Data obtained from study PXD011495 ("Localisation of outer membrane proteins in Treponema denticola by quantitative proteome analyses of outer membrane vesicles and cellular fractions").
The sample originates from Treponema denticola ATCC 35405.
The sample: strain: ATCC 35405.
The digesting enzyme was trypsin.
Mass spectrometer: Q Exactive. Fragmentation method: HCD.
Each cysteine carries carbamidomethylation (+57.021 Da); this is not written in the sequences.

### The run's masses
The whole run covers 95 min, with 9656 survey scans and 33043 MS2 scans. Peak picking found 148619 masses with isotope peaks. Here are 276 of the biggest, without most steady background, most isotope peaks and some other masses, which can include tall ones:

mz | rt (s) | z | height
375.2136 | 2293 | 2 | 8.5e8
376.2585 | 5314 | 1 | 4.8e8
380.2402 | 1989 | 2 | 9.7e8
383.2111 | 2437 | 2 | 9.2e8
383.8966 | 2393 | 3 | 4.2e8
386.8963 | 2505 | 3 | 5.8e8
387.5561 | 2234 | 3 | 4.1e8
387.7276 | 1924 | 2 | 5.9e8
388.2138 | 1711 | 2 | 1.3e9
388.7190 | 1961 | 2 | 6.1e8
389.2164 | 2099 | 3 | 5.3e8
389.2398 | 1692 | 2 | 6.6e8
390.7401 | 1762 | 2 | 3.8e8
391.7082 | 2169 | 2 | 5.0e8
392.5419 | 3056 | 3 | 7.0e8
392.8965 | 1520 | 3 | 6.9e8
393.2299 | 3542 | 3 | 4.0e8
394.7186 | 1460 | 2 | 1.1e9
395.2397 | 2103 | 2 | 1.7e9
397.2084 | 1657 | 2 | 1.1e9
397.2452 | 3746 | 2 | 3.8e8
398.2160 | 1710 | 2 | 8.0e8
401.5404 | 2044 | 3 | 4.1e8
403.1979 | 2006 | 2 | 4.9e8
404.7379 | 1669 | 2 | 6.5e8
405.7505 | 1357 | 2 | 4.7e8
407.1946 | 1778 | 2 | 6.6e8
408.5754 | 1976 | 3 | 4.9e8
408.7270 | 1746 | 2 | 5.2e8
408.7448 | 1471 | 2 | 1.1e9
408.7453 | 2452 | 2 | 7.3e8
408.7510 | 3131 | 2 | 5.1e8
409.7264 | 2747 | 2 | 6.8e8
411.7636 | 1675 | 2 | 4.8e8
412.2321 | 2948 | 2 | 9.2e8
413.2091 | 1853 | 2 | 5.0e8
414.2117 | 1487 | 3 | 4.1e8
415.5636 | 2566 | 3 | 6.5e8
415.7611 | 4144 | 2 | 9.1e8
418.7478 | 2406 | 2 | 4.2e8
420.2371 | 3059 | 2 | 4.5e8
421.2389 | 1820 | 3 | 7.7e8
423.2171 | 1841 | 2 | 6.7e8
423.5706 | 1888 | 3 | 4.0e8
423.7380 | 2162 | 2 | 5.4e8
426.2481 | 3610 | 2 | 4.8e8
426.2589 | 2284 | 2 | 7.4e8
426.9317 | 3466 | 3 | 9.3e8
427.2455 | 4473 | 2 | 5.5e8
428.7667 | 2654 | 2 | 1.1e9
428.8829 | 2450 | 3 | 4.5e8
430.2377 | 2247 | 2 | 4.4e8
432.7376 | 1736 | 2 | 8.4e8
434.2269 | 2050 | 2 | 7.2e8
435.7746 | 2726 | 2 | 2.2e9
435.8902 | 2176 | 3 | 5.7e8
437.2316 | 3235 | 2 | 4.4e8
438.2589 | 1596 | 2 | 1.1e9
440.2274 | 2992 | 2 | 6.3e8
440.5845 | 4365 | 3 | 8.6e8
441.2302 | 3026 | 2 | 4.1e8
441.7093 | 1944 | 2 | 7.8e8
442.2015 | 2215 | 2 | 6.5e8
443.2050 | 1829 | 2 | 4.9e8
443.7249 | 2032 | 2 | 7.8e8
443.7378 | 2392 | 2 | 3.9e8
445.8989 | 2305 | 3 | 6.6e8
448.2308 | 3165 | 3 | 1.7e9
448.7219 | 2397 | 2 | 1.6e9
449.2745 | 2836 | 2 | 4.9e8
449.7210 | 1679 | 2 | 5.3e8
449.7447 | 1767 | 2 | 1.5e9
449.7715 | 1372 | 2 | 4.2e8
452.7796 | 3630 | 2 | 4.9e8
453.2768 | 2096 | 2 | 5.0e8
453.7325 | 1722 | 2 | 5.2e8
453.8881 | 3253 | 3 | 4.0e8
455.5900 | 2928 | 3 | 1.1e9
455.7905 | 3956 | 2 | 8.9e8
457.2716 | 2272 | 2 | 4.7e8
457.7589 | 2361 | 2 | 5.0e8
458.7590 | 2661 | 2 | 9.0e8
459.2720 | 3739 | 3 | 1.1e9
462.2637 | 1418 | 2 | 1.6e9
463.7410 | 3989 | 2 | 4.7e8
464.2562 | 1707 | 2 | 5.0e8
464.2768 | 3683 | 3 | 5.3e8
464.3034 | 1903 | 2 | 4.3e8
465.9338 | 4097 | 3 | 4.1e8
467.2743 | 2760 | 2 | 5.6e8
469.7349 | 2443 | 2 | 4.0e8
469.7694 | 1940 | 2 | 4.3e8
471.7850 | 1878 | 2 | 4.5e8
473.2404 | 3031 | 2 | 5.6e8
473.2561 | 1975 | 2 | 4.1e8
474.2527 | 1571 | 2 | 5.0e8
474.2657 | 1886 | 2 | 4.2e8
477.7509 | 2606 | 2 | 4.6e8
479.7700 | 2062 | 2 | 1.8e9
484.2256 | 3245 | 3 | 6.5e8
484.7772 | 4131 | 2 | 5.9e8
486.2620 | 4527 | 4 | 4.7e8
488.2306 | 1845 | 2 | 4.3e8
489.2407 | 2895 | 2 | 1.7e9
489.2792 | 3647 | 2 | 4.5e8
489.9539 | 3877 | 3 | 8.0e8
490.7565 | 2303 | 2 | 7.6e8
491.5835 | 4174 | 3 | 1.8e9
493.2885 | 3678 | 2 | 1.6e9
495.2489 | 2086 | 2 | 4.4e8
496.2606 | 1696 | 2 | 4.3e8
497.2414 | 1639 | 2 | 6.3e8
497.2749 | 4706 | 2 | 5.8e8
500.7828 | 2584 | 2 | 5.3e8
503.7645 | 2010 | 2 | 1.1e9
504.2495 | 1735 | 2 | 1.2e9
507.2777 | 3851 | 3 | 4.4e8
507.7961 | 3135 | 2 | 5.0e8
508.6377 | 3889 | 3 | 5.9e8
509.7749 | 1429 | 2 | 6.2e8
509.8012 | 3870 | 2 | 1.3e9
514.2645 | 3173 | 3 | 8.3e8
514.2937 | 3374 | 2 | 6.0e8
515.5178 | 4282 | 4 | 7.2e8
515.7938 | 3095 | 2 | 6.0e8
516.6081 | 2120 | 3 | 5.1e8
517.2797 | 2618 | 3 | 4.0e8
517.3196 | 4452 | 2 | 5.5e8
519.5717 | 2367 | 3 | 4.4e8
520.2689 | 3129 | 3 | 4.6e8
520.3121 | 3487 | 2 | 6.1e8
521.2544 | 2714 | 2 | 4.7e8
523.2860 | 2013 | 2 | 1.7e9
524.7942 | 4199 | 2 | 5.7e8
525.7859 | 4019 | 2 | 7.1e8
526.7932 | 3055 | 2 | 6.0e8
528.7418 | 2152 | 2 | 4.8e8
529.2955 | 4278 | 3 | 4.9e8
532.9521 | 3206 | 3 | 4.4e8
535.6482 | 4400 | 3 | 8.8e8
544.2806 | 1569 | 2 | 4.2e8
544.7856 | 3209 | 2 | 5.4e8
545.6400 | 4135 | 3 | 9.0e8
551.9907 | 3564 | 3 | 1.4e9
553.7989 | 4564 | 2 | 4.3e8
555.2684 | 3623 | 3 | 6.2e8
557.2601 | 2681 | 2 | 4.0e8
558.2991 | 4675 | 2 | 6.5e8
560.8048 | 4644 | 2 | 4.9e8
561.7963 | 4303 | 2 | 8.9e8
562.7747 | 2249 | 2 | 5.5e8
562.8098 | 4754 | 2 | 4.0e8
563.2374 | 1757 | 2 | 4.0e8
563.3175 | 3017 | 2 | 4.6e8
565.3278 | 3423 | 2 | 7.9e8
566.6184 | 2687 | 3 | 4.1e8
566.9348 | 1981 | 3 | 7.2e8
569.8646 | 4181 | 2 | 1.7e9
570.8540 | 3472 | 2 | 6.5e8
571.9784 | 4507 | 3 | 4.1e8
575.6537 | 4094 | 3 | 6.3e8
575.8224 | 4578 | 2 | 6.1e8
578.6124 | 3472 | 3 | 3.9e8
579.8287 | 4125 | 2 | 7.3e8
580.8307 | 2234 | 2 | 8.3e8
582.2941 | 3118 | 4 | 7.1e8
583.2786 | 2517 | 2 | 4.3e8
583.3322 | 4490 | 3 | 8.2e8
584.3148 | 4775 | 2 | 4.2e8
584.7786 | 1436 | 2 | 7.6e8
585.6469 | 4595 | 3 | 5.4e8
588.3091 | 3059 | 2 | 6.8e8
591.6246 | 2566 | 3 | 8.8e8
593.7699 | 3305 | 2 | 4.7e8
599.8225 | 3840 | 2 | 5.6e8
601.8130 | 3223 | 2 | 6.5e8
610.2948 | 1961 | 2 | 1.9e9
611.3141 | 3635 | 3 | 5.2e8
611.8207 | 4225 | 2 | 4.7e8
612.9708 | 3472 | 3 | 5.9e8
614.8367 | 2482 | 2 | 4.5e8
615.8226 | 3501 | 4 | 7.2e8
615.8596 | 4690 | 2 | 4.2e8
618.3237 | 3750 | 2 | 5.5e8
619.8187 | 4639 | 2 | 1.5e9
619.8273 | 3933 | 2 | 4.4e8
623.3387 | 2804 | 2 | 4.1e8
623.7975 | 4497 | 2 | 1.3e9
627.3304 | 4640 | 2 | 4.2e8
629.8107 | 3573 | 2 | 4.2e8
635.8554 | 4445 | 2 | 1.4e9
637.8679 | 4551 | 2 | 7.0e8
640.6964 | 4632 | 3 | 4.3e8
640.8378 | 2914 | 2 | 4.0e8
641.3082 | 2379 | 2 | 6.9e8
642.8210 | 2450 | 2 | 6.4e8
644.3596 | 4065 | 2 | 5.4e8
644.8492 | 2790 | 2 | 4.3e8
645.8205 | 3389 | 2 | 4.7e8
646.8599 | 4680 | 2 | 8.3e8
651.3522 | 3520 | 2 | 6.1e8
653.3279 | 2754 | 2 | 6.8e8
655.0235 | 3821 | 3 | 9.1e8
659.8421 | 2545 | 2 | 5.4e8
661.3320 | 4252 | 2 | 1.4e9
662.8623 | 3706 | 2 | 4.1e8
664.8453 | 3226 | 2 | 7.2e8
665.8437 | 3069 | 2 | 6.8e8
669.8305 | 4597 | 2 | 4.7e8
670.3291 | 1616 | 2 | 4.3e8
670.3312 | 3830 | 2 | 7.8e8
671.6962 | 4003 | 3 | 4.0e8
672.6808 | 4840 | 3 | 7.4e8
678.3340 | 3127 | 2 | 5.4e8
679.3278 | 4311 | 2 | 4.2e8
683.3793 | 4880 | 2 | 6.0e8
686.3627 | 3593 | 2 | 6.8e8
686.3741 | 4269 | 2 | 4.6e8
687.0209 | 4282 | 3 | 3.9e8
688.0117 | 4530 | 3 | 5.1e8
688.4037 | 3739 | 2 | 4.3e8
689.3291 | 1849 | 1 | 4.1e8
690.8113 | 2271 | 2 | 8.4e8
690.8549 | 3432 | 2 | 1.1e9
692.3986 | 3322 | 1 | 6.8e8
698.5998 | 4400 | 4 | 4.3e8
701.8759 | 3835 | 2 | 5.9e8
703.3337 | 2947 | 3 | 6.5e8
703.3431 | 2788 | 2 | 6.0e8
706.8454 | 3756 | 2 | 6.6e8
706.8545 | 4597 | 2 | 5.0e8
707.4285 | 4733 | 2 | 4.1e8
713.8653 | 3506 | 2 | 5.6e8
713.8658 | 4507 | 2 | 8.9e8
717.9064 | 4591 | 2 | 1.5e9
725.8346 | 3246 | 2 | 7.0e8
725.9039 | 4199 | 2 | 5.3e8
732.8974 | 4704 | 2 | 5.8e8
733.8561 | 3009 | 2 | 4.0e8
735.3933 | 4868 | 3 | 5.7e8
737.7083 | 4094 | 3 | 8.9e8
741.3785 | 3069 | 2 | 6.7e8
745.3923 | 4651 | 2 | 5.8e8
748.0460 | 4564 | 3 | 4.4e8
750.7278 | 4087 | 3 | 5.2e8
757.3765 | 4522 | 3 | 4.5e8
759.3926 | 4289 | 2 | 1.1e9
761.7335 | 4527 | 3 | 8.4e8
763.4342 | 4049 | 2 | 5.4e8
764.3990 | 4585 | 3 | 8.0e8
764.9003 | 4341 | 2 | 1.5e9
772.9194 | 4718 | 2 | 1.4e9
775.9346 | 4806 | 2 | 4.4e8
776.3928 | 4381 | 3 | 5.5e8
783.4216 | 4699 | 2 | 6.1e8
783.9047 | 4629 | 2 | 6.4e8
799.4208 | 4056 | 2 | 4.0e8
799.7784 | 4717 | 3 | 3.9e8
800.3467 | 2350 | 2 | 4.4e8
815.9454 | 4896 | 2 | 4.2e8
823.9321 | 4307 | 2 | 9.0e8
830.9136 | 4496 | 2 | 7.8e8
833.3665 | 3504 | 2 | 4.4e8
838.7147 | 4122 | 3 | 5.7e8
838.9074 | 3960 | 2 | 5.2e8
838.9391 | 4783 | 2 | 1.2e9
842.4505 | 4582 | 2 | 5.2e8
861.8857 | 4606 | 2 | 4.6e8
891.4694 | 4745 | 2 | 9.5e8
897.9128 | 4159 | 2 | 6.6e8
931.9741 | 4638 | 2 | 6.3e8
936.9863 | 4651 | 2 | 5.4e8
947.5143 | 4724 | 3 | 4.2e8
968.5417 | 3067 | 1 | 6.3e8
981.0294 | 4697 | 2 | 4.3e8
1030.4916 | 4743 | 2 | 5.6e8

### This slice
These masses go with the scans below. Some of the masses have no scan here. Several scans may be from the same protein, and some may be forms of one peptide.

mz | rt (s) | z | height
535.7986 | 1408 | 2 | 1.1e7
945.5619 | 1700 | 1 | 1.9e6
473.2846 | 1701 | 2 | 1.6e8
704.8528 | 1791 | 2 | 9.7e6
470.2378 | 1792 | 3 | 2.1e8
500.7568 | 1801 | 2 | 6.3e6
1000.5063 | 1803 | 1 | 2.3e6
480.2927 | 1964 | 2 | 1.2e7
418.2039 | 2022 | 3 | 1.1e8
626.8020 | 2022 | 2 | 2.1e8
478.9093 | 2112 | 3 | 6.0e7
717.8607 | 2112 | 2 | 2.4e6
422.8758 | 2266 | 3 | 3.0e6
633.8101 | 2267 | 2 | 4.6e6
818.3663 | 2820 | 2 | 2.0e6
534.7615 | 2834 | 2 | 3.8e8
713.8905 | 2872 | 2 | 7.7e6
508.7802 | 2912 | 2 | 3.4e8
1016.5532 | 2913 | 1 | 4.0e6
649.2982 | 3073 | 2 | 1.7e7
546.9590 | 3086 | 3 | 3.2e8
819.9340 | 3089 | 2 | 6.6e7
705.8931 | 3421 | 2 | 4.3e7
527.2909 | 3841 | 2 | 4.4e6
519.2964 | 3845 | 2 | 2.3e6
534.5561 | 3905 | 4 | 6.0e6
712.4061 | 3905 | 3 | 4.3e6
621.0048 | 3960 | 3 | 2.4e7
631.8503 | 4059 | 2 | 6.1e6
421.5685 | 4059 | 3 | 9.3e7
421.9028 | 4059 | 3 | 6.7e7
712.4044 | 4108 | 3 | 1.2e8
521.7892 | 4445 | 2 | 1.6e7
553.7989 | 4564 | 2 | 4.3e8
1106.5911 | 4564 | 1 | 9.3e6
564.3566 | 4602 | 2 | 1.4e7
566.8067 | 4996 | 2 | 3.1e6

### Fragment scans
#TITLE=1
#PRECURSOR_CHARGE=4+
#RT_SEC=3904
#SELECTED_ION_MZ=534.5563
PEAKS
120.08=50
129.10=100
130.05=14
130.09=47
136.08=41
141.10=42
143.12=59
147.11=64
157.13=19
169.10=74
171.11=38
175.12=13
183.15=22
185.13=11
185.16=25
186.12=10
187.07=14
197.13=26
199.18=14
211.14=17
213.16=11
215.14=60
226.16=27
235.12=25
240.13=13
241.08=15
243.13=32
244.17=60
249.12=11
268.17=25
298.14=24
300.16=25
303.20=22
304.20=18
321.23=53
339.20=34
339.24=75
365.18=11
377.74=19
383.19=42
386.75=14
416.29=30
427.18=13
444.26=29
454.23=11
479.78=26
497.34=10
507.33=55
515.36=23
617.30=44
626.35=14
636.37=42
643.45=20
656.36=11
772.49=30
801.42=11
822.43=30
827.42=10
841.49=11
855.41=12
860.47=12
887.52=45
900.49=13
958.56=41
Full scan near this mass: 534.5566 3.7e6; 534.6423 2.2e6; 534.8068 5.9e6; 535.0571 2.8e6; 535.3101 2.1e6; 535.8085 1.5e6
Identified fragments:
mz,ion
129.10,y1-H2O
130.09,y1-NH3
147.11,y1
226.16,b2
298.14,int PAE
300.16,int EGL
303.20,y3
321.23,b3-H2O
339.24,b3
377.74,y7-H2O++
386.75,y7++
416.29,y4
427.18,int PAEE
444.26,y8++
479.78,y9++
507.33,b5
515.36,y5
636.37,b6
643.45,y6
772.49,y7
822.43,b8
860.47,b16++
887.52,y8
958.56,y9
Match: KPIPAEEGLELADEKVLGVK - 0.99

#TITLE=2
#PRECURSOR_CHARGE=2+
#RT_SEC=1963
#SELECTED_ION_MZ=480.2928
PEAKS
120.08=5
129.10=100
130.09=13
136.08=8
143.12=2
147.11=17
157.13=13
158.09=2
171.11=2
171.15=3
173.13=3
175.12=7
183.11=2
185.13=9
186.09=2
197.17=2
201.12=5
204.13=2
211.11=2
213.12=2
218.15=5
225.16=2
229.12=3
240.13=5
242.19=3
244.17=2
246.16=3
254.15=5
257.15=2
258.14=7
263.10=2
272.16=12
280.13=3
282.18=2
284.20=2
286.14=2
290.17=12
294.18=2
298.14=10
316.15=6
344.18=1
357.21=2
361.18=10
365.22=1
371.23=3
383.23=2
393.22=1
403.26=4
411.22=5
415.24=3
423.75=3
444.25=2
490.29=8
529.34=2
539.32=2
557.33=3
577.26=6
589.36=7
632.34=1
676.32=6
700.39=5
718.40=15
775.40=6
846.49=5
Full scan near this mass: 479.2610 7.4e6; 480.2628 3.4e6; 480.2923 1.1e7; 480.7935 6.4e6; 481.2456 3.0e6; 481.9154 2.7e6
Identified fragments:
mz,ion
129.10,y1-H2O
130.09,y1-NH3
147.11,y1
225.16,b2-NH3
242.19,b2
272.16,y2-H2O
290.17,y2
298.14,int EVS-H2O
316.15,int EVS
344.18,int SIE[Methyl]
357.21,int KEV
371.23,b3
403.26,y3
415.24,y7-NH3++
423.75,y7++
444.25,int KEVS
490.29,y4
529.34,a5
539.32,b5-H2O
557.33,b5
589.36,y5
700.39,y6-H2O
718.40,y6
846.49,y7
Match: IKEVSIE[Methyl]K - 0.90

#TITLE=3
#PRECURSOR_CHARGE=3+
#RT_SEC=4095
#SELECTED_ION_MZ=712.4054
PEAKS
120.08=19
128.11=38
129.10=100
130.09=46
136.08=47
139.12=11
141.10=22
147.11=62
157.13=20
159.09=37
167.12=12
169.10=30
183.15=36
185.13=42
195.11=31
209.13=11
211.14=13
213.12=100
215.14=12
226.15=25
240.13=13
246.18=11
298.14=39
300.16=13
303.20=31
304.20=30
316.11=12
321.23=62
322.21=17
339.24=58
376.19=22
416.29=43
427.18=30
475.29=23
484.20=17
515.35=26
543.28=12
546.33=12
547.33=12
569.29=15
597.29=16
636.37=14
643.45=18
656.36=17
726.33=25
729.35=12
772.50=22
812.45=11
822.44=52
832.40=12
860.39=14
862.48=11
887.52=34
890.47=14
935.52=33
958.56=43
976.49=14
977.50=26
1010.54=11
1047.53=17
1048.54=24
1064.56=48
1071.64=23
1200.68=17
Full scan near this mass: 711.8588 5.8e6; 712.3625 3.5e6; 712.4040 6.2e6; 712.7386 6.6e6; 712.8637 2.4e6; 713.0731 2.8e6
The same neutral mass as scan 1, in a different charge state, but 3 min later. The peaks in common include that scan's y1, y3, y4, y5, y6, y7, y8 and y9.
Identified fragments:
mz,ion
129.10,y1-H2O
130.09,y1-NH3
141.10,int PA-CO
147.11,y1
157.13,int LA-CO
169.10,int PA
183.15,int PI-CO
185.13,int LA
209.13,b2-NH3
211.14,int PI
226.15,b2
246.18,y2
298.14,int PAE
300.16,int EGL
303.20,y3
316.11,int EEG
321.23,b3-H2O
339.24,b3
416.29,y4
427.18,int PAEE
484.20,int PAEEG
515.35,y5
597.29,int PAEEGL
636.37,b6
643.45,y6
772.50,y7
822.44,b8
887.52,y8
890.47,y17-NH3++
935.52,b9
958.56,y9
1047.53,b10-NH3
1064.56,b10
1071.64,y10
1200.68,y11
Match: KPIPAEEGLELADEKVLGVK - 0.99

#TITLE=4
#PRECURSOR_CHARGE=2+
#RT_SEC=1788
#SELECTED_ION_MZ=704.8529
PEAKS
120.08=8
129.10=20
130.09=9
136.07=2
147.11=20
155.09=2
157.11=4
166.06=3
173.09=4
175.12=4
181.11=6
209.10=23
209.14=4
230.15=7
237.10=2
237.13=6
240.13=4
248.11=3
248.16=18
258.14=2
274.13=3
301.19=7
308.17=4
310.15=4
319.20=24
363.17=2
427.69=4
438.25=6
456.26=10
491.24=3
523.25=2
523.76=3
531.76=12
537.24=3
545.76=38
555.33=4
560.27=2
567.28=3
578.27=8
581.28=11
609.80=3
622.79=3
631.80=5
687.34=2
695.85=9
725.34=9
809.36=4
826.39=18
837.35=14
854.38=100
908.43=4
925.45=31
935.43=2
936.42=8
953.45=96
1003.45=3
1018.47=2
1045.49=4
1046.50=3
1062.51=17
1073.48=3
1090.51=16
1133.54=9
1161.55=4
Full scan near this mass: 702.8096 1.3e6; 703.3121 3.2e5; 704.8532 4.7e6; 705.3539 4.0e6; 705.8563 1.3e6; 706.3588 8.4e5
Identified fragments:
mz,ion
120.08,imm(F)
129.10,y1-H2O
130.09,y1-NH3
136.07,imm(Y)
147.11,y1
173.09,int AT
181.11,int HA-CO
209.10,int HA
209.14,int VH-CO
230.15,y2-H2O
237.13,int VH
248.16,y2
301.19,y3-H2O
308.17,int VHA
310.15,int HAT
319.20,y3
363.17,b6++
427.69,b7++
438.25,y4-H2O
456.26,y4
491.24,b4
537.24,b9-NH3++
545.76,b9++
555.33,y5
578.27,b5
581.28,b10++
622.79,b11-H2O++
631.80,b11++
695.85,prec-H2O++
725.34,b6
826.39,a7
837.35,b7-NH3
854.38,b7
925.45,a8
935.43,b8-H2O
936.42,b8-NH3
953.45,b8
1062.51,a9
1073.48,b9-NH3
1090.51,b9
1161.55,b10
Match: RGYNSFEVHATK - 0.99

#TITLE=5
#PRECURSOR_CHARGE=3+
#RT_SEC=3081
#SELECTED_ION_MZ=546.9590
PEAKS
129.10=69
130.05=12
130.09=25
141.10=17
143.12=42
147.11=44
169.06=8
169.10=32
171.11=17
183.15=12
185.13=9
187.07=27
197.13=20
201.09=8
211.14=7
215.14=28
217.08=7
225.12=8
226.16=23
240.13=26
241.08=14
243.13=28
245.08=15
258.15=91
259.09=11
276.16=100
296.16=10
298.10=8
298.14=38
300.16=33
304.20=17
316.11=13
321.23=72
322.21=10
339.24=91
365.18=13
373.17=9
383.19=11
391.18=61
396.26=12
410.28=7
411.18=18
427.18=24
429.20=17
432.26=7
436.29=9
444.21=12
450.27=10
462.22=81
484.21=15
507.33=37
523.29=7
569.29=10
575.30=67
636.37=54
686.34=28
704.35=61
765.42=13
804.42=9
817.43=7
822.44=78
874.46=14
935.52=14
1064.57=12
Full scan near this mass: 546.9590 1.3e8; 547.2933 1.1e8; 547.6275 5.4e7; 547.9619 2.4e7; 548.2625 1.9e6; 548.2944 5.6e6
Compared with scan 3, this peptide measures about 496.34 Da lighter. Recurring here: that scan's b2, b3, b6, b8, b9, b10 and y1. Shifted by that mass: that scan's y7 to 276.16 (y2 here), y8 to 391.18 (y3 here), y9 to 462.22 (y4 here), y10 to 575.30 (y5 here), y11 to 704.35 (y6 here).
Identified fragments:
mz,ion
129.10,y1-H2O
130.09,y1-NH3
141.10,int PA-CO
143.12,int GL-CO
147.11,y1
169.06,int EG-H2O
169.10,int PA
171.11,int GL
183.15,int PI-CO
185.13,int LA
187.07,int EG
201.09,int AE
211.14,int PI
215.14,int LE-CO
217.08,int DE-CO
225.12,int LE-H2O
226.16,b2
241.08,int EE-H2O
243.13,int LE
245.08,int DE
258.15,y2-H2O
259.09,int EE
276.16,y2
298.10,int EEG-H2O
298.14,int PAE
300.16,int EGL
316.11,int EEG
321.23,b3-H2O
322.21,b3-NH3
339.24,b3
373.17,y3-H2O
391.18,y3
427.18,int PAEE
429.20,int EEGL
436.29,b4
444.21,y4-H2O
462.22,y4
484.21,int PAEEG
507.33,b5
575.30,y5
636.37,b6
686.34,y6-H2O
704.35,y6
765.42,b7
804.42,b8-H2O
817.43,y7
822.44,b8
874.46,y8
935.52,b9
1064.57,b10
Match: KPIPAEEGLELADEK - 0.99

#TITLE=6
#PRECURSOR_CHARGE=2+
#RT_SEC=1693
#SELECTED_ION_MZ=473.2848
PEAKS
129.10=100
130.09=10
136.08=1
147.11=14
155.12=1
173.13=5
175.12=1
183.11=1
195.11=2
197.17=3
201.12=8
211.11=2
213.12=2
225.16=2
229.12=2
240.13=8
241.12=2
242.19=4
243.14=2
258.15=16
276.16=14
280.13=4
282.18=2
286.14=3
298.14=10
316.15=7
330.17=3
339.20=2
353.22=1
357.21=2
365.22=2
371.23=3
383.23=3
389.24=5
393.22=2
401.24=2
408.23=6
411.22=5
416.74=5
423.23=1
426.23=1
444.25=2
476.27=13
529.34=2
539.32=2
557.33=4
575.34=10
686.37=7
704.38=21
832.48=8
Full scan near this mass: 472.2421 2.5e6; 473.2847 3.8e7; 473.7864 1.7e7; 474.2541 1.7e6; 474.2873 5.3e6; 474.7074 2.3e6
Against scan 2, this peptide measures about 14.02 Da lighter. Shared peaks include scan 2's b2, b3, b5 and y1. Moved by the same mass: scan 2's y2 to 276.16, y3 to 389.24, y4 to 476.27, y5 to 575.34, y6 to 704.38.
Identified fragments:
mz,ion
129.10,y1-H2O
130.09,y1-NH3
147.11,y1
173.13,int SI-CO
183.11,int SI-H2O
201.12,int SI
211.11,int EV-H2O
225.16,b2-NH3
229.12,int EV
242.19,b2
243.14,int IE
258.15,y2-H2O
276.16,y2
298.14,int EVS-H2O
316.15,int EVS
330.17,int SIE
339.20,int KEV-H2O
353.22,b3-H2O
357.21,int KEV
371.23,b3
389.24,y3
408.23,y7-NH3++
416.74,y7++
444.25,int KEVS
476.27,y4
529.34,a5
539.32,b5-H2O
557.33,b5
575.34,y5
686.37,y6-H2O
704.38,y6
832.48,y7
Match: IKEVSIEK - 0.99

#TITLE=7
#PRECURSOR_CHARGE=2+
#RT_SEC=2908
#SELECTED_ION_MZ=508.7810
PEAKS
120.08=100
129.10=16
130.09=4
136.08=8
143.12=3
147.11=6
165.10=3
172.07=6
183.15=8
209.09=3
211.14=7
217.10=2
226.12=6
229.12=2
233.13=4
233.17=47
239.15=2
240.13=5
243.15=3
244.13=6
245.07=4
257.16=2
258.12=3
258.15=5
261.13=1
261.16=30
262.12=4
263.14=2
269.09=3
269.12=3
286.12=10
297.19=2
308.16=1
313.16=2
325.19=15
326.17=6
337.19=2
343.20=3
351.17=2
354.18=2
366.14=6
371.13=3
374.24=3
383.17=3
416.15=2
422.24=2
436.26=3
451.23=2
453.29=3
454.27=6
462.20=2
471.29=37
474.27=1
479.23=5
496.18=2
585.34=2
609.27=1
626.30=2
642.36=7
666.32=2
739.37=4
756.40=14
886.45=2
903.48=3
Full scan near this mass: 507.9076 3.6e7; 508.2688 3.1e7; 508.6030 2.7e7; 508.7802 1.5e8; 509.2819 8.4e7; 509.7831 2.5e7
Identified fragments:
mz,ion
120.08,imm(F)
129.10,y1-H2O
130.09,y1-NH3
147.11,y1
172.07,int NG
183.15,int PL-CO
211.14,int PL
233.17,a2
243.15,b2-H2O
244.13,y2-NH3
261.16,b2
262.12,int FN
269.12,int GNP
286.12,int NGN
325.19,int NPL
374.24,y3
383.17,int NGNP
453.29,y4-H2O
454.27,y4-NH3
471.29,y4
585.34,y5
626.30,b6-NH3
642.36,y6
739.37,b7-NH3
756.40,b7
886.45,y8-NH3
903.48,y8
Match: LFNGNPLNK - 0.99

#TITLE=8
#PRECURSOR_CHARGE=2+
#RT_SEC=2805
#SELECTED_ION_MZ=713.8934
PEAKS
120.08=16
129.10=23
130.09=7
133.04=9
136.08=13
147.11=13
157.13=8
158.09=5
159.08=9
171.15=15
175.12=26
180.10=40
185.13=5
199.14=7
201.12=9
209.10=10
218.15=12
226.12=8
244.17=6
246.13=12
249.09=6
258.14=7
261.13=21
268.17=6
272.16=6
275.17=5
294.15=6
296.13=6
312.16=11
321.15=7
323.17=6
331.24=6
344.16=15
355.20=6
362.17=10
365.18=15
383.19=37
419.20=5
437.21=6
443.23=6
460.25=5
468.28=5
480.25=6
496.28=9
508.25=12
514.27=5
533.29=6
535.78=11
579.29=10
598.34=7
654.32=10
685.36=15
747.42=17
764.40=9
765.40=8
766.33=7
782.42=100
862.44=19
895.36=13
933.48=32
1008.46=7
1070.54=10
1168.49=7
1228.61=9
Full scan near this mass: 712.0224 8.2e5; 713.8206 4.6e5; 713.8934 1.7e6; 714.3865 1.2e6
Identified fragments:
mz,ion
129.10,y1-H2O
130.09,y1-NH3
147.11,y1
258.14,y3-NH3
261.13,b2
272.16,int TVA
275.17,y3
323.17,int PPQ
344.16,b3-H2O
362.17,b3
419.20,int M[Oxidation]TVA
437.21,int PPQN
443.23,b4-H2O
460.25,y5
468.28,b5-CH4SO
508.25,int PPQNA
514.27,b5-H2O
579.29,int PPQNAA
685.36,y7
765.40,y8-NH3
782.42,y8
Match: LM[Oxidation]TVAIPPQNAAGK - 0.98
Apparently also in the isolation window: VVSAHADTLGAMVR (2+, m/z 713.88): y1 175.12, b2 199.14, y5 533.29, y7 747.42, y8 862.44, y9 933.48, y10 1070.54, y12 1228.61

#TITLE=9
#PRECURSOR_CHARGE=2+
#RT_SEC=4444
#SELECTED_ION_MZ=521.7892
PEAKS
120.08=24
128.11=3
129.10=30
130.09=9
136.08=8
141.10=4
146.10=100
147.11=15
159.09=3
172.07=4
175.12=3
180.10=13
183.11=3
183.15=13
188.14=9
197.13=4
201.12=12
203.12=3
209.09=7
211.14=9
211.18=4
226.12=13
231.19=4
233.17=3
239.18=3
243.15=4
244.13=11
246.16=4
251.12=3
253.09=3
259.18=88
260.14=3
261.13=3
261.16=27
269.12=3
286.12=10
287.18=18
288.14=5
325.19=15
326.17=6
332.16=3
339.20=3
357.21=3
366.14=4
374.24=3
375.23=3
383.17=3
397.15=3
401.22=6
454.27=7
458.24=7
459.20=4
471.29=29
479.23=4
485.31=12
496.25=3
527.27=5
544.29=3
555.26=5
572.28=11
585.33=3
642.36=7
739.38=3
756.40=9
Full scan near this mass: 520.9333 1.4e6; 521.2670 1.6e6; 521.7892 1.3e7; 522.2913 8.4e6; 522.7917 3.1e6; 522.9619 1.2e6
Relative to scan 7, the neutral mass is about 26.02 Da heavier. Shared peaks include scan 7's y1, y3, y4, y5 and y6. Moved by the same mass: that scan's b2 to 287.18.
Identified fragments:
mz,ion
120.08,imm(F)
129.10,y1-H2O
130.09,y1-NH3
147.11,y1
172.07,int NG
183.15,int PL-CO
211.14,int PL
243.15,y2-H2O
244.13,y2-NH3
259.18,a2
261.16,y2
269.12,int GNP
286.12,int NGN
287.18,b2
325.19,int NPL
357.21,y3-NH3
374.24,y3
383.17,int NGNP
401.22,b3
454.27,y4-NH3
458.24,b4
471.29,y4
544.29,a5
555.26,b5-NH3
572.28,b5
585.33,y5
642.36,y6
739.38,y7-NH3
756.40,y7
Match: [Delta:H(2)C(2)]-LFNGNPLNK - 0.90

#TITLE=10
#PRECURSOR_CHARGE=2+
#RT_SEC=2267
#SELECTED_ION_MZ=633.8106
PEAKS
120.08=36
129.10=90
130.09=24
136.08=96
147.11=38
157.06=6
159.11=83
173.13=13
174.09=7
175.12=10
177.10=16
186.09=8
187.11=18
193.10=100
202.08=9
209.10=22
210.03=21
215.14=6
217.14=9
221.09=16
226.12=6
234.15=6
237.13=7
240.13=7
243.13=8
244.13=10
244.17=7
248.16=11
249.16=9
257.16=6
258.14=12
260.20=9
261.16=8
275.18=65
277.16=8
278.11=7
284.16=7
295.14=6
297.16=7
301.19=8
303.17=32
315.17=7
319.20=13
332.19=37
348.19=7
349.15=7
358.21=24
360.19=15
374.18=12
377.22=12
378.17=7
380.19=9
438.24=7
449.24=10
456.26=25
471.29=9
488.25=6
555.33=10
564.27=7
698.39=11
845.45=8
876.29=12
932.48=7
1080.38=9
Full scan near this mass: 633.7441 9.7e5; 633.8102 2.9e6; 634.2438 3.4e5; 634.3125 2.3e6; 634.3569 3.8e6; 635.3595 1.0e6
Relative to scan 4, this peptide measures about 142.08 Da lighter. The peaks in common include scan 4's y1, y2, y3, y4 and y5.
Identified fragments:
mz,ion
120.08,imm(F)
129.10,y1-H2O
130.09,y1-NH3
136.08,imm(Y)
147.11,y1
193.10,a2
221.09,b2
248.16,y2
301.19,y3-H2O
319.20,y3
349.15,int NSF
378.17,int SFE[Methyl]
380.19,int E[Methyl]VH
438.24,y4-H2O
456.26,y4
555.33,y5
698.39,y6
845.45,y7
932.48,y8
Match: GYNSFE[Methyl]VHATK - 0.90

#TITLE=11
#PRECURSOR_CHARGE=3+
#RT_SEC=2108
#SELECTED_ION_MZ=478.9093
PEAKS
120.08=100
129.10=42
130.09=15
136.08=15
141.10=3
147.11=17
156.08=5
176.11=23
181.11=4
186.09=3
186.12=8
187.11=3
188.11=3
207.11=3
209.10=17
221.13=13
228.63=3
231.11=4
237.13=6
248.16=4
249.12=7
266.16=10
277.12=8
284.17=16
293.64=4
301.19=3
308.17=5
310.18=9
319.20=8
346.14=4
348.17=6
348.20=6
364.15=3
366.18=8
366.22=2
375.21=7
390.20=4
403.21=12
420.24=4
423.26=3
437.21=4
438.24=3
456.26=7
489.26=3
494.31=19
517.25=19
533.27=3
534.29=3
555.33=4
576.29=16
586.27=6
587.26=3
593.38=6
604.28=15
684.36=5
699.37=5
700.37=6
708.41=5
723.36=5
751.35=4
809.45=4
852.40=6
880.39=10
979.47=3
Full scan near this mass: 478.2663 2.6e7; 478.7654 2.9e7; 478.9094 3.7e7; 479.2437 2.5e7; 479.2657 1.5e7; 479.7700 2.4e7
Relative to scan 4, the neutral mass is about 26.01 Da heavier. Shared peaks include that scan's y1, y2, y3, y4 and y5. Shifted by that mass: that scan's b4 to 517.25, b5 to 604.28, b6 to 751.35, b7 to 880.39, b8 to 979.47.
Identified fragments:
mz,ion
120.08,imm(F)
129.10,y1-H2O
130.09,y1-NH3
136.08,imm(Y)
147.11,y1
181.11,int HA-CO
209.10,int HA
228.63,y4++
237.13,int VH
248.16,y2
249.12,int FE-CO
277.12,int FE
293.64,b5-H2O++
301.19,y3-H2O
308.17,int VHA
319.20,y3
346.14,int SFE-H2O
348.17,int EVH-H2O
364.15,int SFE
366.18,int EVH
375.21,a3
403.21,b3
437.21,int EVHA
438.24,y4-H2O
456.26,y4
489.26,a4
517.25,b4
555.33,y5
576.29,a5
586.27,b5-H2O
587.26,b5-NH3
604.28,b5
684.36,y6
723.36,a6
751.35,b6
852.40,a7
880.39,b7
979.47,b8
Match: [Delta:H(2)C(2)]-RGYNSFEVHATK - 0.85

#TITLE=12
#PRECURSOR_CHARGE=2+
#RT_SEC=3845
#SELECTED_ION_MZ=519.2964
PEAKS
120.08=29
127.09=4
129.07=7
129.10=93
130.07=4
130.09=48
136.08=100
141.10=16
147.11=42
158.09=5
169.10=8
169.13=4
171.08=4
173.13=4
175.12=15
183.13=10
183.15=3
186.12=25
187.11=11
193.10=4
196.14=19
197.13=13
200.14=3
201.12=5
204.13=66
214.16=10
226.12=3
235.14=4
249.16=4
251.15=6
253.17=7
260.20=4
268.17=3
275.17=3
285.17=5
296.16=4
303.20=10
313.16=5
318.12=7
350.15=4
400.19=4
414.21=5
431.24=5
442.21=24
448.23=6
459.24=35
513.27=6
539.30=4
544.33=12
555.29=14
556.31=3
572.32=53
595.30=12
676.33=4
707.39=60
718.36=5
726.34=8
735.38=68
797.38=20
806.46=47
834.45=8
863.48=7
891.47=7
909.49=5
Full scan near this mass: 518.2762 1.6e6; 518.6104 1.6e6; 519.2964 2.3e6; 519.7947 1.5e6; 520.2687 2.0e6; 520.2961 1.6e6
Identified fragments:
mz,ion
120.08,imm(F)
129.10,y1-H2O
130.09,y1-NH3
136.08,imm(Y)
147.11,y1
183.13,b1
186.12,y2-H2O
187.11,y2-NH3
204.13,y2
303.20,y3
313.16,b2-NH3
442.21,b3-NH3
459.24,b3
544.33,a4
555.29,b4-NH3
572.32,b4
707.39,a5
718.36,b5-NH3
735.38,b5
806.46,a6
834.45,b6
863.48,a7
891.47,b7
Match: [Delta:H(2)C(2)]-RFELYVGK - 0.90

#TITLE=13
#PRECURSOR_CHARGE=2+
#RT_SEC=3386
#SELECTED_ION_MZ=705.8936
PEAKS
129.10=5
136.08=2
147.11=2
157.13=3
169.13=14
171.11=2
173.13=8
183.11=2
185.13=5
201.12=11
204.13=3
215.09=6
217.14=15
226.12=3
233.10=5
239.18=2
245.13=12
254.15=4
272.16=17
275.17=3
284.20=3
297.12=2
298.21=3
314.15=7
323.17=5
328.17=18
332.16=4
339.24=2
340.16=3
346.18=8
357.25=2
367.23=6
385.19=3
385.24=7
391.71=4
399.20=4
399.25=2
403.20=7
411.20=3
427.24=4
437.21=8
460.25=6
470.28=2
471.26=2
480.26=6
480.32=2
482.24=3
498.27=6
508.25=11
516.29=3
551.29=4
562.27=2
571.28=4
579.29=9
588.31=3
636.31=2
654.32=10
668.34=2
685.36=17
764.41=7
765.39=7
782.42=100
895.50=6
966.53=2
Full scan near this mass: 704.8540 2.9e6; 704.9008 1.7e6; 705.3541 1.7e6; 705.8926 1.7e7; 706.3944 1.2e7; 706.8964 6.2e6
Relative to scan 8, the neutral mass is about 16.00 Da lighter. Recurring here: that scan's y1, y3, y5, y7 and y8. Moved by the same mass: scan 8's b2 to 245.13, b3 to 346.18.
Identified fragments:
mz,ion
129.10,y1-H2O
147.11,y1
157.13,int AI-CO
171.11,int VA
173.13,int TV-CO
183.11,int TV-H2O
185.13,int AI
201.12,int TV
204.13,y2
215.09,int MT-H2O
217.14,a2
226.12,int PQ
233.10,int MT
245.13,b2
254.15,int TVA-H2O
272.16,int TVA
275.17,y3
284.20,int VAI
314.15,int MTV-H2O
323.17,int PPQ
328.17,b3-H2O
332.16,int MTV
340.16,int PQN
346.18,b3
385.24,int TVAI
391.71,y8++
403.20,int MTVA
411.20,int PQNA
427.24,b4-H2O
437.21,int PPQN
460.25,y5
482.24,int PQNAA
498.27,b5-H2O
508.25,int PPQNA
516.29,b5
571.28,y6-NH3
579.29,int PPQNAA
588.31,y6
668.34,y7-NH3
685.36,y7
765.39,y8-NH3
782.42,y8
895.50,y9
966.53,y10
Match: LMTVAIPPQNAAGK - 0.99

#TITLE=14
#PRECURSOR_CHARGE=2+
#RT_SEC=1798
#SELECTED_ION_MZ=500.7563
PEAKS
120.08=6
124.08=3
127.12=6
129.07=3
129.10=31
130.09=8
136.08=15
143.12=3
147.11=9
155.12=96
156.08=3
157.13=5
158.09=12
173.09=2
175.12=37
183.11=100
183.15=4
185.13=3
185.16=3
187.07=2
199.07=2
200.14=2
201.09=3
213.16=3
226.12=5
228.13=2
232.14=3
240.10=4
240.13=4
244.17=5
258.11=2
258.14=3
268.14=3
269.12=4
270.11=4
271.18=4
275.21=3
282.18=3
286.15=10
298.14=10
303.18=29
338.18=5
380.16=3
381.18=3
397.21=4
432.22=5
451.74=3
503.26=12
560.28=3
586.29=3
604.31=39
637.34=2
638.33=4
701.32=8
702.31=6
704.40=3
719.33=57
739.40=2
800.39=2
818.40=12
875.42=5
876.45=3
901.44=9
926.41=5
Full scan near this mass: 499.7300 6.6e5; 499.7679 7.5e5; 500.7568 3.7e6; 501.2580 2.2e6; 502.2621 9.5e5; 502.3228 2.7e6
Identified fragments:
mz,ion
155.12,a2
158.09,y1-NH3
173.09,int TA
175.12,y1
183.11,b2
201.09,int AE
240.10,int EQ-H2O
258.11,int EQ
282.18,b3
286.15,y2-NH3
303.18,y2
397.21,b4
432.22,y3
503.26,y4
586.29,y5-H2O
604.31,y5
701.32,y6-H2O
702.31,y6-NH3
719.33,y6
800.39,y7-H2O
818.40,y7
875.42,y8
Match: [Delta:H(2)C(2)]-VGVDTAEQR - 0.85

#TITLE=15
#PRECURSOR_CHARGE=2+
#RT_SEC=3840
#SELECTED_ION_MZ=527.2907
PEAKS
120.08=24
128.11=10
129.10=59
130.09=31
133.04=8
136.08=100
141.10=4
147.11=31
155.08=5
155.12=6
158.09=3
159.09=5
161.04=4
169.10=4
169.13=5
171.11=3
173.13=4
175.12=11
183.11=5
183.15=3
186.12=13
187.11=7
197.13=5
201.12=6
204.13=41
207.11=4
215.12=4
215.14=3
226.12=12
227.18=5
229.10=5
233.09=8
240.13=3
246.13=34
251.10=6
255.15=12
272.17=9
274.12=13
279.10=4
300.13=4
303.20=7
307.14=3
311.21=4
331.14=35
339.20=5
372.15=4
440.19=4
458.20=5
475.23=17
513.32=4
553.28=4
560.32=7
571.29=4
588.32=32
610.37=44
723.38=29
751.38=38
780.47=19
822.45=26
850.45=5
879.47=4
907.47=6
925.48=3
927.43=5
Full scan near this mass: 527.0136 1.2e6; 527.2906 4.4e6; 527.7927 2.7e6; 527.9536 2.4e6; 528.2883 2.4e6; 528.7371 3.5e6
Against scan 12, this peptide measures about 15.99 Da heavier. The peaks in common include scan 12's y1, y2 and y3. Moved by the same mass: scan 12's b3 to 475.23, b4 to 588.32, b5 to 751.38, b6 to 850.45, b7 to 907.47.
Identified fragments:
mz,ion
120.08,imm(F)
129.10,y1-H2O
130.09,y1-NH3
136.08,imm(Y)
147.11,y1
186.12,y2-H2O
187.11,y2-NH3
204.13,y2
303.20,y3
458.20,b3-NH3
475.23,b3
560.32,a4
571.29,b4-NH3
588.32,b4
723.38,a5
751.38,b5
822.45,a6
850.45,b6
879.47,a7
907.47,b7
Match: [Acetyl]-RFELYVGK - 0.75

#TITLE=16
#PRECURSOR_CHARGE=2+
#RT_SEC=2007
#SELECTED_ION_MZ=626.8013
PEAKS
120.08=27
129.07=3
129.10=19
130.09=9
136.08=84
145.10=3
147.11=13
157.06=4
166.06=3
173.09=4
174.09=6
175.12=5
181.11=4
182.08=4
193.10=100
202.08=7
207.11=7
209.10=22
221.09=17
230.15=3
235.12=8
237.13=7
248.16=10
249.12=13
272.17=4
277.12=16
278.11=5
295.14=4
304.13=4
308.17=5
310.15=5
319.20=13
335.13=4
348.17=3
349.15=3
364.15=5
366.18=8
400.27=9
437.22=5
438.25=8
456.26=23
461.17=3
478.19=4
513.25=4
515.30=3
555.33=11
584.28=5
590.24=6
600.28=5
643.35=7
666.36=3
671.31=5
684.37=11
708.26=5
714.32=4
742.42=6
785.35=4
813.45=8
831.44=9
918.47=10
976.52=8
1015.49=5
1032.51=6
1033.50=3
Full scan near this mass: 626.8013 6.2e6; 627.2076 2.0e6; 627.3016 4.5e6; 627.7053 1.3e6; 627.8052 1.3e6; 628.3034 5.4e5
Compared with scan 10, the neutral mass is about 14.02 Da lighter. Recurring here: that scan's b2, y1, y2, y3, y4 and y5. Moved by the same mass: that scan's y6 to 684.37, y7 to 831.44, y8 to 918.47.
Identified fragments:
mz,ion
120.08,imm(F)
129.10,y1-H2O
130.09,y1-NH3
136.08,imm(Y)
145.10,int AT-CO
147.11,y1
173.09,int AT
174.09,int NS-CO
181.11,int HA-CO
193.10,a2
202.08,int NS
209.10,int HA
221.09,b2
230.15,y2-H2O
237.13,int VH
248.16,y2
249.12,int FE-CO
277.12,int FE
278.11,int YN
308.17,int VHA
310.15,int HAT
319.20,y3
335.13,b3
348.17,int EVH-H2O
349.15,int NSF
364.15,int SFE
366.18,int EVH
438.25,y4-H2O
456.26,y4
478.19,int NSFE
513.25,int FEVH
555.33,y5
666.36,y6-H2O
684.37,y6
831.44,y7
918.47,y8
1015.49,y9-NH3
1032.51,y9
Match: GYNSFEVHATK - 0.99

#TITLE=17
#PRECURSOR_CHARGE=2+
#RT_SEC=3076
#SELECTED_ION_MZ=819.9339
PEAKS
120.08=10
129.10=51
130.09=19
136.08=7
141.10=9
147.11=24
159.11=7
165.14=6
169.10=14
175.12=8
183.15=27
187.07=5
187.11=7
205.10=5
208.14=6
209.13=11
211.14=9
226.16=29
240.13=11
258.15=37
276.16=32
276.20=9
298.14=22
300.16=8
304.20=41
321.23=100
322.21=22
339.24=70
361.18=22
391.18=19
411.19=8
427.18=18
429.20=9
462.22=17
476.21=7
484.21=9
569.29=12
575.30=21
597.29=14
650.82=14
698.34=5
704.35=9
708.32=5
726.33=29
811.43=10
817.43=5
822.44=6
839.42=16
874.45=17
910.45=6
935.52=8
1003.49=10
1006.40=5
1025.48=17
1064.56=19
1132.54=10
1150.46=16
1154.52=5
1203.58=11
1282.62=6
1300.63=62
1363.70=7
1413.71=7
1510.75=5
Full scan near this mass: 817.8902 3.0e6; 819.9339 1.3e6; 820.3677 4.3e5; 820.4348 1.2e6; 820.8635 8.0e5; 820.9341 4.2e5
The same neutral mass as scan 5, in a different charge state and at about the same time. Recurring here: that scan's y1, y2, y3, y4, y5, y6, y7 and y8.
Identified fragments:
mz,ion
129.10,y1-H2O
130.09,y1-NH3
141.10,int PA-CO
147.11,y1
169.10,int PA
183.15,int PI-CO
187.07,int EG
208.14,b2-H2O
209.13,b2-NH3
211.14,int PI
226.16,b2
258.15,y2-H2O
276.16,y2
298.14,int PAE
300.16,int EGL
321.23,b3-H2O
322.21,b3-NH3
339.24,b3
391.18,y3
427.18,int PAEE
429.20,int EEGL
462.22,y4
484.21,int PAEEG
575.30,y5
597.29,int PAEEGL
650.82,y12++
704.35,y6
811.43,prec-NH3++
817.43,y7
822.44,b8
874.45,y8
935.52,b9
1003.49,y9
1064.56,b10
1132.54,y10
1203.58,y11
1282.62,y12-H2O
1300.63,y12
1363.70,b13
1413.71,y13
Match: KPIPAEEGLELADEK - 0.99

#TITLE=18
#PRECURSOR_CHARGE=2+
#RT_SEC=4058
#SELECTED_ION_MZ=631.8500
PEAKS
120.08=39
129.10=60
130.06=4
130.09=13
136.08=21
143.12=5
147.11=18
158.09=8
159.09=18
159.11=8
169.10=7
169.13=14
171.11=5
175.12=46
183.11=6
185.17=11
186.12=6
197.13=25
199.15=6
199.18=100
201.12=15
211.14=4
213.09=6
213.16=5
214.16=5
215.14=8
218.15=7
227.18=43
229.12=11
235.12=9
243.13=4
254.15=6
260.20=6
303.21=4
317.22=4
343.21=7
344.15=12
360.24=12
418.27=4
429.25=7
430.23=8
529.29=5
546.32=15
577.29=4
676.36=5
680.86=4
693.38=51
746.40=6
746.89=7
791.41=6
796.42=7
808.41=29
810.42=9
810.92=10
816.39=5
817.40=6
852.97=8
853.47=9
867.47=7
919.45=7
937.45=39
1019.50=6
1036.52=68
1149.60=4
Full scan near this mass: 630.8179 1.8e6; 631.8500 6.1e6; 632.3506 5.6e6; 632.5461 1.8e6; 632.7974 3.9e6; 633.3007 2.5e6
Identified fragments:
mz,ion
120.08,imm(F)
158.09,y1-NH3
159.09,imm(W)
175.12,y1
185.17,int IV-CO
186.12,int GK
199.18,a2
201.12,int VE-CO
213.16,int IV
227.18,b2
229.12,int VE
303.21,y2
343.21,y3-NH3
344.15,int VED
360.24,y3
529.29,y4-NH3
546.32,y4
676.36,y5-NH3
693.38,y5
808.41,y6
919.45,y7-H2O
937.45,y7
1019.50,y8-NH3
1036.52,y8
1149.60,y9
Match: LIVEDFWGKR - 0.99

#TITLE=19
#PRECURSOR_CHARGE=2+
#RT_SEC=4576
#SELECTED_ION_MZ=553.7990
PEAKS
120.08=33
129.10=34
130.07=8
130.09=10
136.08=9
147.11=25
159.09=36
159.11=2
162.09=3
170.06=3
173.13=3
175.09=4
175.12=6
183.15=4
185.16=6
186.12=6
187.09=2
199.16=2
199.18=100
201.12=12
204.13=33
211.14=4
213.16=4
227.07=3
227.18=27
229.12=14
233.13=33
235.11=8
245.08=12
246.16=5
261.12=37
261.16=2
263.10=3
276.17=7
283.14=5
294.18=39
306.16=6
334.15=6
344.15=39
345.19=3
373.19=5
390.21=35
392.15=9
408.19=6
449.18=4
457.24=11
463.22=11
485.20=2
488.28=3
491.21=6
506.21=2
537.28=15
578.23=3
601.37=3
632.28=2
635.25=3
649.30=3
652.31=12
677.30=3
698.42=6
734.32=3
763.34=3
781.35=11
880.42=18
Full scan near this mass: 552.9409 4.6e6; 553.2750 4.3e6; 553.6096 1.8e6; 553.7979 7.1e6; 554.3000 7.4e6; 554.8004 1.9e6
Compared with scan 18, the neutral mass is about 156.10 Da lighter. The peaks in common include scan 18's b2. Moved by the same mass: that scan's y2 to 147.11 (y1 here), y3 to 204.13 (y2 here), y4 to 390.21 (y3 here), y5 to 537.28 (y4 here), y6 to 652.31 (y5 here).
Identified fragments:
mz,ion
120.08,imm(F)
129.10,y1-H2O
130.09,y1-NH3
147.11,y1
159.09,imm(W)
185.16,int IV-CO
186.12,y2-H2O
199.18,a2
201.12,int VE-CO
204.13,y2
213.16,int IV
227.07,int ED-H2O
227.18,b2
229.12,int VE
235.11,int DF-CO
245.08,int ED
263.10,int DF
306.16,int FW-CO
334.15,int FW
344.15,int VED
373.19,y3-NH3
390.21,y3
392.15,int EDF
449.18,int DFW
491.21,int VEDF
506.21,int DFWG
537.28,y4
578.23,int EDFW
652.31,y5
763.34,y6-H2O
781.35,y6
880.42,y7
Match: LIVEDFWGK - 0.99

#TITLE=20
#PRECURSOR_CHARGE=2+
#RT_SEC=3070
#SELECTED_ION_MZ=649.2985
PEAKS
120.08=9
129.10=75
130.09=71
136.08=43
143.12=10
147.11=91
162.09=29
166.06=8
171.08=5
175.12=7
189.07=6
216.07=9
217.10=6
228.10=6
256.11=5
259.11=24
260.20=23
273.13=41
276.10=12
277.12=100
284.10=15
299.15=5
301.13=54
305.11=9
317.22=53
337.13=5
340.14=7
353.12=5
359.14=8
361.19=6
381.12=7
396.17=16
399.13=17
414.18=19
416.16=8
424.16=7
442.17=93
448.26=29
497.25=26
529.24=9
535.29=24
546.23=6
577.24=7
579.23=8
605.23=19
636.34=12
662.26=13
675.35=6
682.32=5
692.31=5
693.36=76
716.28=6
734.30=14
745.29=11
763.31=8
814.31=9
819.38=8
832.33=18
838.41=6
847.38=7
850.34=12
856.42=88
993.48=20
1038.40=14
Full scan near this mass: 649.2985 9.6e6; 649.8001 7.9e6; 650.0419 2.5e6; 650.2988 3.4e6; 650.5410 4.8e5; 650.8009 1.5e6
Identified fragments:
mz,ion
129.10,y1-H2O
130.09,y1-NH3
136.08,imm(Y)
147.11,y1
189.07,int MG
260.20,y2
273.13,int YH-CO
276.10,int SMG
277.12,a2
301.13,int YH
305.11,b2
317.22,y3
414.18,a3
424.16,b3-H2O
442.17,b3
448.26,y4
497.25,y9++
535.29,y5
577.24,a4
605.23,b4
636.34,y6
662.26,b5
675.35,y7-H2O
693.36,y7
745.29,b6-H2O
763.31,b6
832.33,b7-H2O
838.41,y8-H2O
850.34,b7
856.42,y8
993.48,y9
1038.40,b9
Match: [Delta:H(2)C(2)]-DYHYGTSMGLK - 0.85

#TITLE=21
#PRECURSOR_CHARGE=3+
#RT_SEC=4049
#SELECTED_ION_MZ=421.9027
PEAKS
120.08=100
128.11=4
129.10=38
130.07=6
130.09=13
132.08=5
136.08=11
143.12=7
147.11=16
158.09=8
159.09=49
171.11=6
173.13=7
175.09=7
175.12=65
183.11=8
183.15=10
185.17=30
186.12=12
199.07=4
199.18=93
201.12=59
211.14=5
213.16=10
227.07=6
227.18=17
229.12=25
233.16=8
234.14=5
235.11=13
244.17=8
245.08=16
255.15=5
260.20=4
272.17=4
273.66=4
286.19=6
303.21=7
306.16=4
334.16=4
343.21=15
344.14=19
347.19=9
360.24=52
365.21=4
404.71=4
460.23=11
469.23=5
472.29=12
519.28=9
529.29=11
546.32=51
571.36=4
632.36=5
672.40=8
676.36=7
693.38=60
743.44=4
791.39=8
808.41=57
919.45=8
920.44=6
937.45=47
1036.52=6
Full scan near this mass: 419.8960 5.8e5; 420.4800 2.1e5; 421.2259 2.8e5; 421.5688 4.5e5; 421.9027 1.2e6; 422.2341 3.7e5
Identified fragments:
mz,ion
120.08,imm(F)
158.09,y1-NH3
159.09,imm(W)
175.12,y1
185.17,int IV-CO
186.12,int GK
199.18,a2
201.12,int VE-CO
213.16,int IV
227.07,int ED-H2O
227.18,b2
229.12,int VE
245.08,int ED
273.66,y4++
286.19,y2-NH3
303.21,y2
306.16,int FW-CO
334.16,int FW
343.21,y3-NH3
344.14,int VED
347.19,y5++
360.24,y3
404.71,y6++
460.23,y7-H2O++
469.23,y7++
529.29,y4-NH3
546.32,y4
676.36,y5-NH3
693.38,y5
791.39,y6-NH3
808.41,y6
919.45,y7-H2O
920.44,y7-NH3
937.45,y7
1036.52,y8
Match: LIVEDFWGKR at M+1 - 0.99

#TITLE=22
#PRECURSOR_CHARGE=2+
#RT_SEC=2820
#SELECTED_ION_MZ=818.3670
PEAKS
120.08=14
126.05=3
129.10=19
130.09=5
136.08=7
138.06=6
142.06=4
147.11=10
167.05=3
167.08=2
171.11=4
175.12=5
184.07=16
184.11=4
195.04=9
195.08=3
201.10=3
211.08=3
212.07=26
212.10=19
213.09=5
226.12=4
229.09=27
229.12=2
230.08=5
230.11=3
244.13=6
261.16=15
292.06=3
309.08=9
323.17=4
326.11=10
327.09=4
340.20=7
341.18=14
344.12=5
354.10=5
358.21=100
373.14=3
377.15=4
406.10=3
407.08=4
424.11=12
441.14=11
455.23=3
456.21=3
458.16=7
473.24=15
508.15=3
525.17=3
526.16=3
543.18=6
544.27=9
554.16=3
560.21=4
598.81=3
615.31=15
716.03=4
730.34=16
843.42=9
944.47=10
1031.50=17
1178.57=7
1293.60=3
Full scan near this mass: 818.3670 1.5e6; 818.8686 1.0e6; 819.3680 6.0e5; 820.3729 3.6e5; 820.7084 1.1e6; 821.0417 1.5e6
Identified fragments:
mz,ion
120.08,imm(F)
129.10,y1-H2O
130.09,y1-NH3
147.11,y1
184.11,int PN-CO
201.10,a2
211.08,b2-H2O
212.07,b2-NH3
212.10,int PN
213.09,int DP
229.09,b2
229.12,int ID
230.08,int ND
244.13,y2-NH3
261.16,y2
326.11,b3-NH3
340.20,y3-H2O
341.18,y3-NH3
344.12,int NND
358.21,y3
373.14,int DAAD
377.15,int NDF
441.14,b4-NH3
455.23,y4-H2O
456.21,y4-NH3
458.16,b4
473.24,y4
544.27,y5
615.31,y6
730.34,y7
843.42,y8
944.47,y9
1031.50,y10
1178.57,y11
1293.60,y12
Match: NNNDFSTIDAADPNK - 0.99

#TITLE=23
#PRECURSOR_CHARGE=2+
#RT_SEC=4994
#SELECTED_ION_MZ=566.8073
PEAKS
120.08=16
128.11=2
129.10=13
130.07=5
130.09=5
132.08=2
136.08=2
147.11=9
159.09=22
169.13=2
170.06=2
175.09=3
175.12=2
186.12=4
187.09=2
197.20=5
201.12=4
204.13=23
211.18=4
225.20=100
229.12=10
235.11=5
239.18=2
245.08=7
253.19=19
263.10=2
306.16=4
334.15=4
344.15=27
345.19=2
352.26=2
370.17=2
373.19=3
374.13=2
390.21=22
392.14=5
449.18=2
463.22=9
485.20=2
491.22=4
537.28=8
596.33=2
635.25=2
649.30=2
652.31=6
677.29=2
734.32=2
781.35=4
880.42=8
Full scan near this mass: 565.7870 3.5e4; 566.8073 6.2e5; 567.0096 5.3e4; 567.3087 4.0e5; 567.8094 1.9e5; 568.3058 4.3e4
Compared with scan 19, the neutral mass is about 26.02 Da heavier. Recurring here: that scan's y1, y2, y3, y4, y5, y6 and y7. Moved by the same mass: scan 19's b2 to 253.19.
Identified fragments:
mz,ion
120.08,imm(F)
129.10,y1-H2O
130.09,y1-NH3
147.11,y1
159.09,imm(W)
186.12,y2-H2O
201.12,int VE-CO
204.13,y2
225.20,a2
229.12,int VE
235.11,int DF-CO
245.08,int ED
253.19,b2
263.10,int DF
306.16,int FW-CO
334.15,int FW
344.15,int VED
352.26,b3
373.19,y3-NH3
374.13,int EDF-H2O
390.21,y3
392.14,int EDF
449.18,int DFW
491.22,int VEDF
537.28,y4
596.33,b5
652.31,y5
781.35,y6
880.42,y7
Match: [Delta:H(2)C(2)]-LIVEDFWGK - 0.85

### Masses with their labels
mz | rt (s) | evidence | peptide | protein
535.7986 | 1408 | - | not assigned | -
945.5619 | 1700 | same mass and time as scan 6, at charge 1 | IKEVSIEK | Flagellar filament outer layer protein FlaA, putative (Q73MU8)
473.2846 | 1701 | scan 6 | IKEVSIEK | Flagellar filament outer layer protein FlaA, putative (Q73MU8)
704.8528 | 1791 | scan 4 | RGYNSFEVHATK | Flagellar filament outer layer protein FlaA, putative (Q73MU8)
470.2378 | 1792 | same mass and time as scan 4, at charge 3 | RGYNSFEVHATK | Flagellar filament outer layer protein FlaA, putative (Q73MU8)
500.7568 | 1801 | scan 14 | [Delta:H(2)C(2)]-VGVDTAEQR | Flagellar filament outer layer protein FlaA, putative (Q73MU8)
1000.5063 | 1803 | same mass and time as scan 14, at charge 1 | [Delta:H(2)C(2)]-VGVDTAEQR | Flagellar filament outer layer protein FlaA, putative (Q73MU8)
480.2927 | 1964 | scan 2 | IKEVSIE[Methyl]K | Flagellar filament outer layer protein FlaA, putative (Q73MU8)
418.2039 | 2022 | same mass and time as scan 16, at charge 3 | GYNSFEVHATK | Flagellar filament outer layer protein FlaA, putative (Q73MU8)
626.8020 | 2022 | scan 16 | GYNSFEVHATK | Flagellar filament outer layer protein FlaA, putative (Q73MU8)
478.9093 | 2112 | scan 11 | [Delta:H(2)C(2)]-RGYNSFEVHATK | Flagellar filament outer layer protein FlaA, putative (Q73MU8)
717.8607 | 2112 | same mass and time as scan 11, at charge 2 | [Delta:H(2)C(2)]-RGYNSFEVHATK | Flagellar filament outer layer protein FlaA, putative (Q73MU8)
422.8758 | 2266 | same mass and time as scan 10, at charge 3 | GYNSFE[Methyl]VHATK | Flagellar filament outer layer protein FlaA, putative (Q73MU8)
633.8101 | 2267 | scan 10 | GYNSFE[Methyl]VHATK | Flagellar filament outer layer protein FlaA, putative (Q73MU8)
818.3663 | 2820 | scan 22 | NNNDFSTIDAADPNK | Flagellar filament outer layer protein FlaA, putative (Q73MU8)
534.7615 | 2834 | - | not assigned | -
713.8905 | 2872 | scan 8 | LM[Oxidation]TVAIPPQNAAGK | Flagellar filament outer layer protein FlaA, putative (Q73MU8)
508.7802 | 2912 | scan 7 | LFNGNPLNK | Flagellar filament outer layer protein FlaA, putative (Q73MU8)
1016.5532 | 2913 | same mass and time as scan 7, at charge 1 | LFNGNPLNK | Flagellar filament outer layer protein FlaA, putative (Q73MU8)
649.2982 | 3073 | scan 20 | [Delta:H(2)C(2)]-DYHYGTSMGLK | Flagellar filament outer layer protein FlaA, putative (Q73MU8)
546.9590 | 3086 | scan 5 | KPIPAEEGLELADEK | Flagellar filament outer layer protein FlaA, putative (Q73MU8)
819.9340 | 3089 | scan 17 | KPIPAEEGLELADEK | Flagellar filament outer layer protein FlaA, putative (Q73MU8)
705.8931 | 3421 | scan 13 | LMTVAIPPQNAAGK | Flagellar filament outer layer protein FlaA, putative (Q73MU8)
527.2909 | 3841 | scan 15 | [Acetyl]-RFELYVGK (uncertain) | Flagellar filament outer layer protein FlaA, putative (Q73MU8), if the peptide is right
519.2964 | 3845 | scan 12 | [Delta:H(2)C(2)]-RFELYVGK | Flagellar filament outer layer protein FlaA, putative (Q73MU8)
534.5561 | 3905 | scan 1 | KPIPAEEGLELADEKVLGVK | Flagellar filament outer layer protein FlaA, putative (Q73MU8)
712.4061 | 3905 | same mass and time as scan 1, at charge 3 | KPIPAEEGLELADEKVLGVK | Flagellar filament outer layer protein FlaA, putative (Q73MU8)
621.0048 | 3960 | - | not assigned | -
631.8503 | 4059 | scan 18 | LIVEDFWGKR | Flagellar filament outer layer protein FlaA, putative (Q73MU8)
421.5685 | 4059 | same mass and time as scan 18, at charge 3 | LIVEDFWGKR | Flagellar filament outer layer protein FlaA, putative (Q73MU8)
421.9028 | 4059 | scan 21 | LIVEDFWGKR at M+1 | Flagellar filament outer layer protein FlaA, putative (Q73MU8)
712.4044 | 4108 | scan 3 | KPIPAEEGLELADEKVLGVK | Flagellar filament outer layer protein FlaA, putative (Q73MU8)
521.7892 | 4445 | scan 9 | [Delta:H(2)C(2)]-LFNGNPLNK | Flagellar filament outer layer protein FlaA, putative (Q73MU8)
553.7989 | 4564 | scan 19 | LIVEDFWGK | Flagellar filament outer layer protein FlaA, putative (Q73MU8)
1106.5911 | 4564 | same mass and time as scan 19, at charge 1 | LIVEDFWGK | Flagellar filament outer layer protein FlaA, putative (Q73MU8)
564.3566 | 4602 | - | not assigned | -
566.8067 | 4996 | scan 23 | [Delta:H(2)C(2)]-LIVEDFWGK | Flagellar filament outer layer protein FlaA, putative (Q73MU8)

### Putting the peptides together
- Scans 1, 2, 3, 4, 5, 6, 7, 8, 9, 10, 11, 12, 13, 14, 16, 17, 18, 19, 20, 21, 22 and 23: 13 peptides of Flagellar filament outer layer protein FlaA, putative (TDE_1409, Q73MU8). These scans cover residues 23-54, 76-104, 110-121, 147-163, 171-184 and 191-201 of its 246 residues. Scan 15 may belong here too.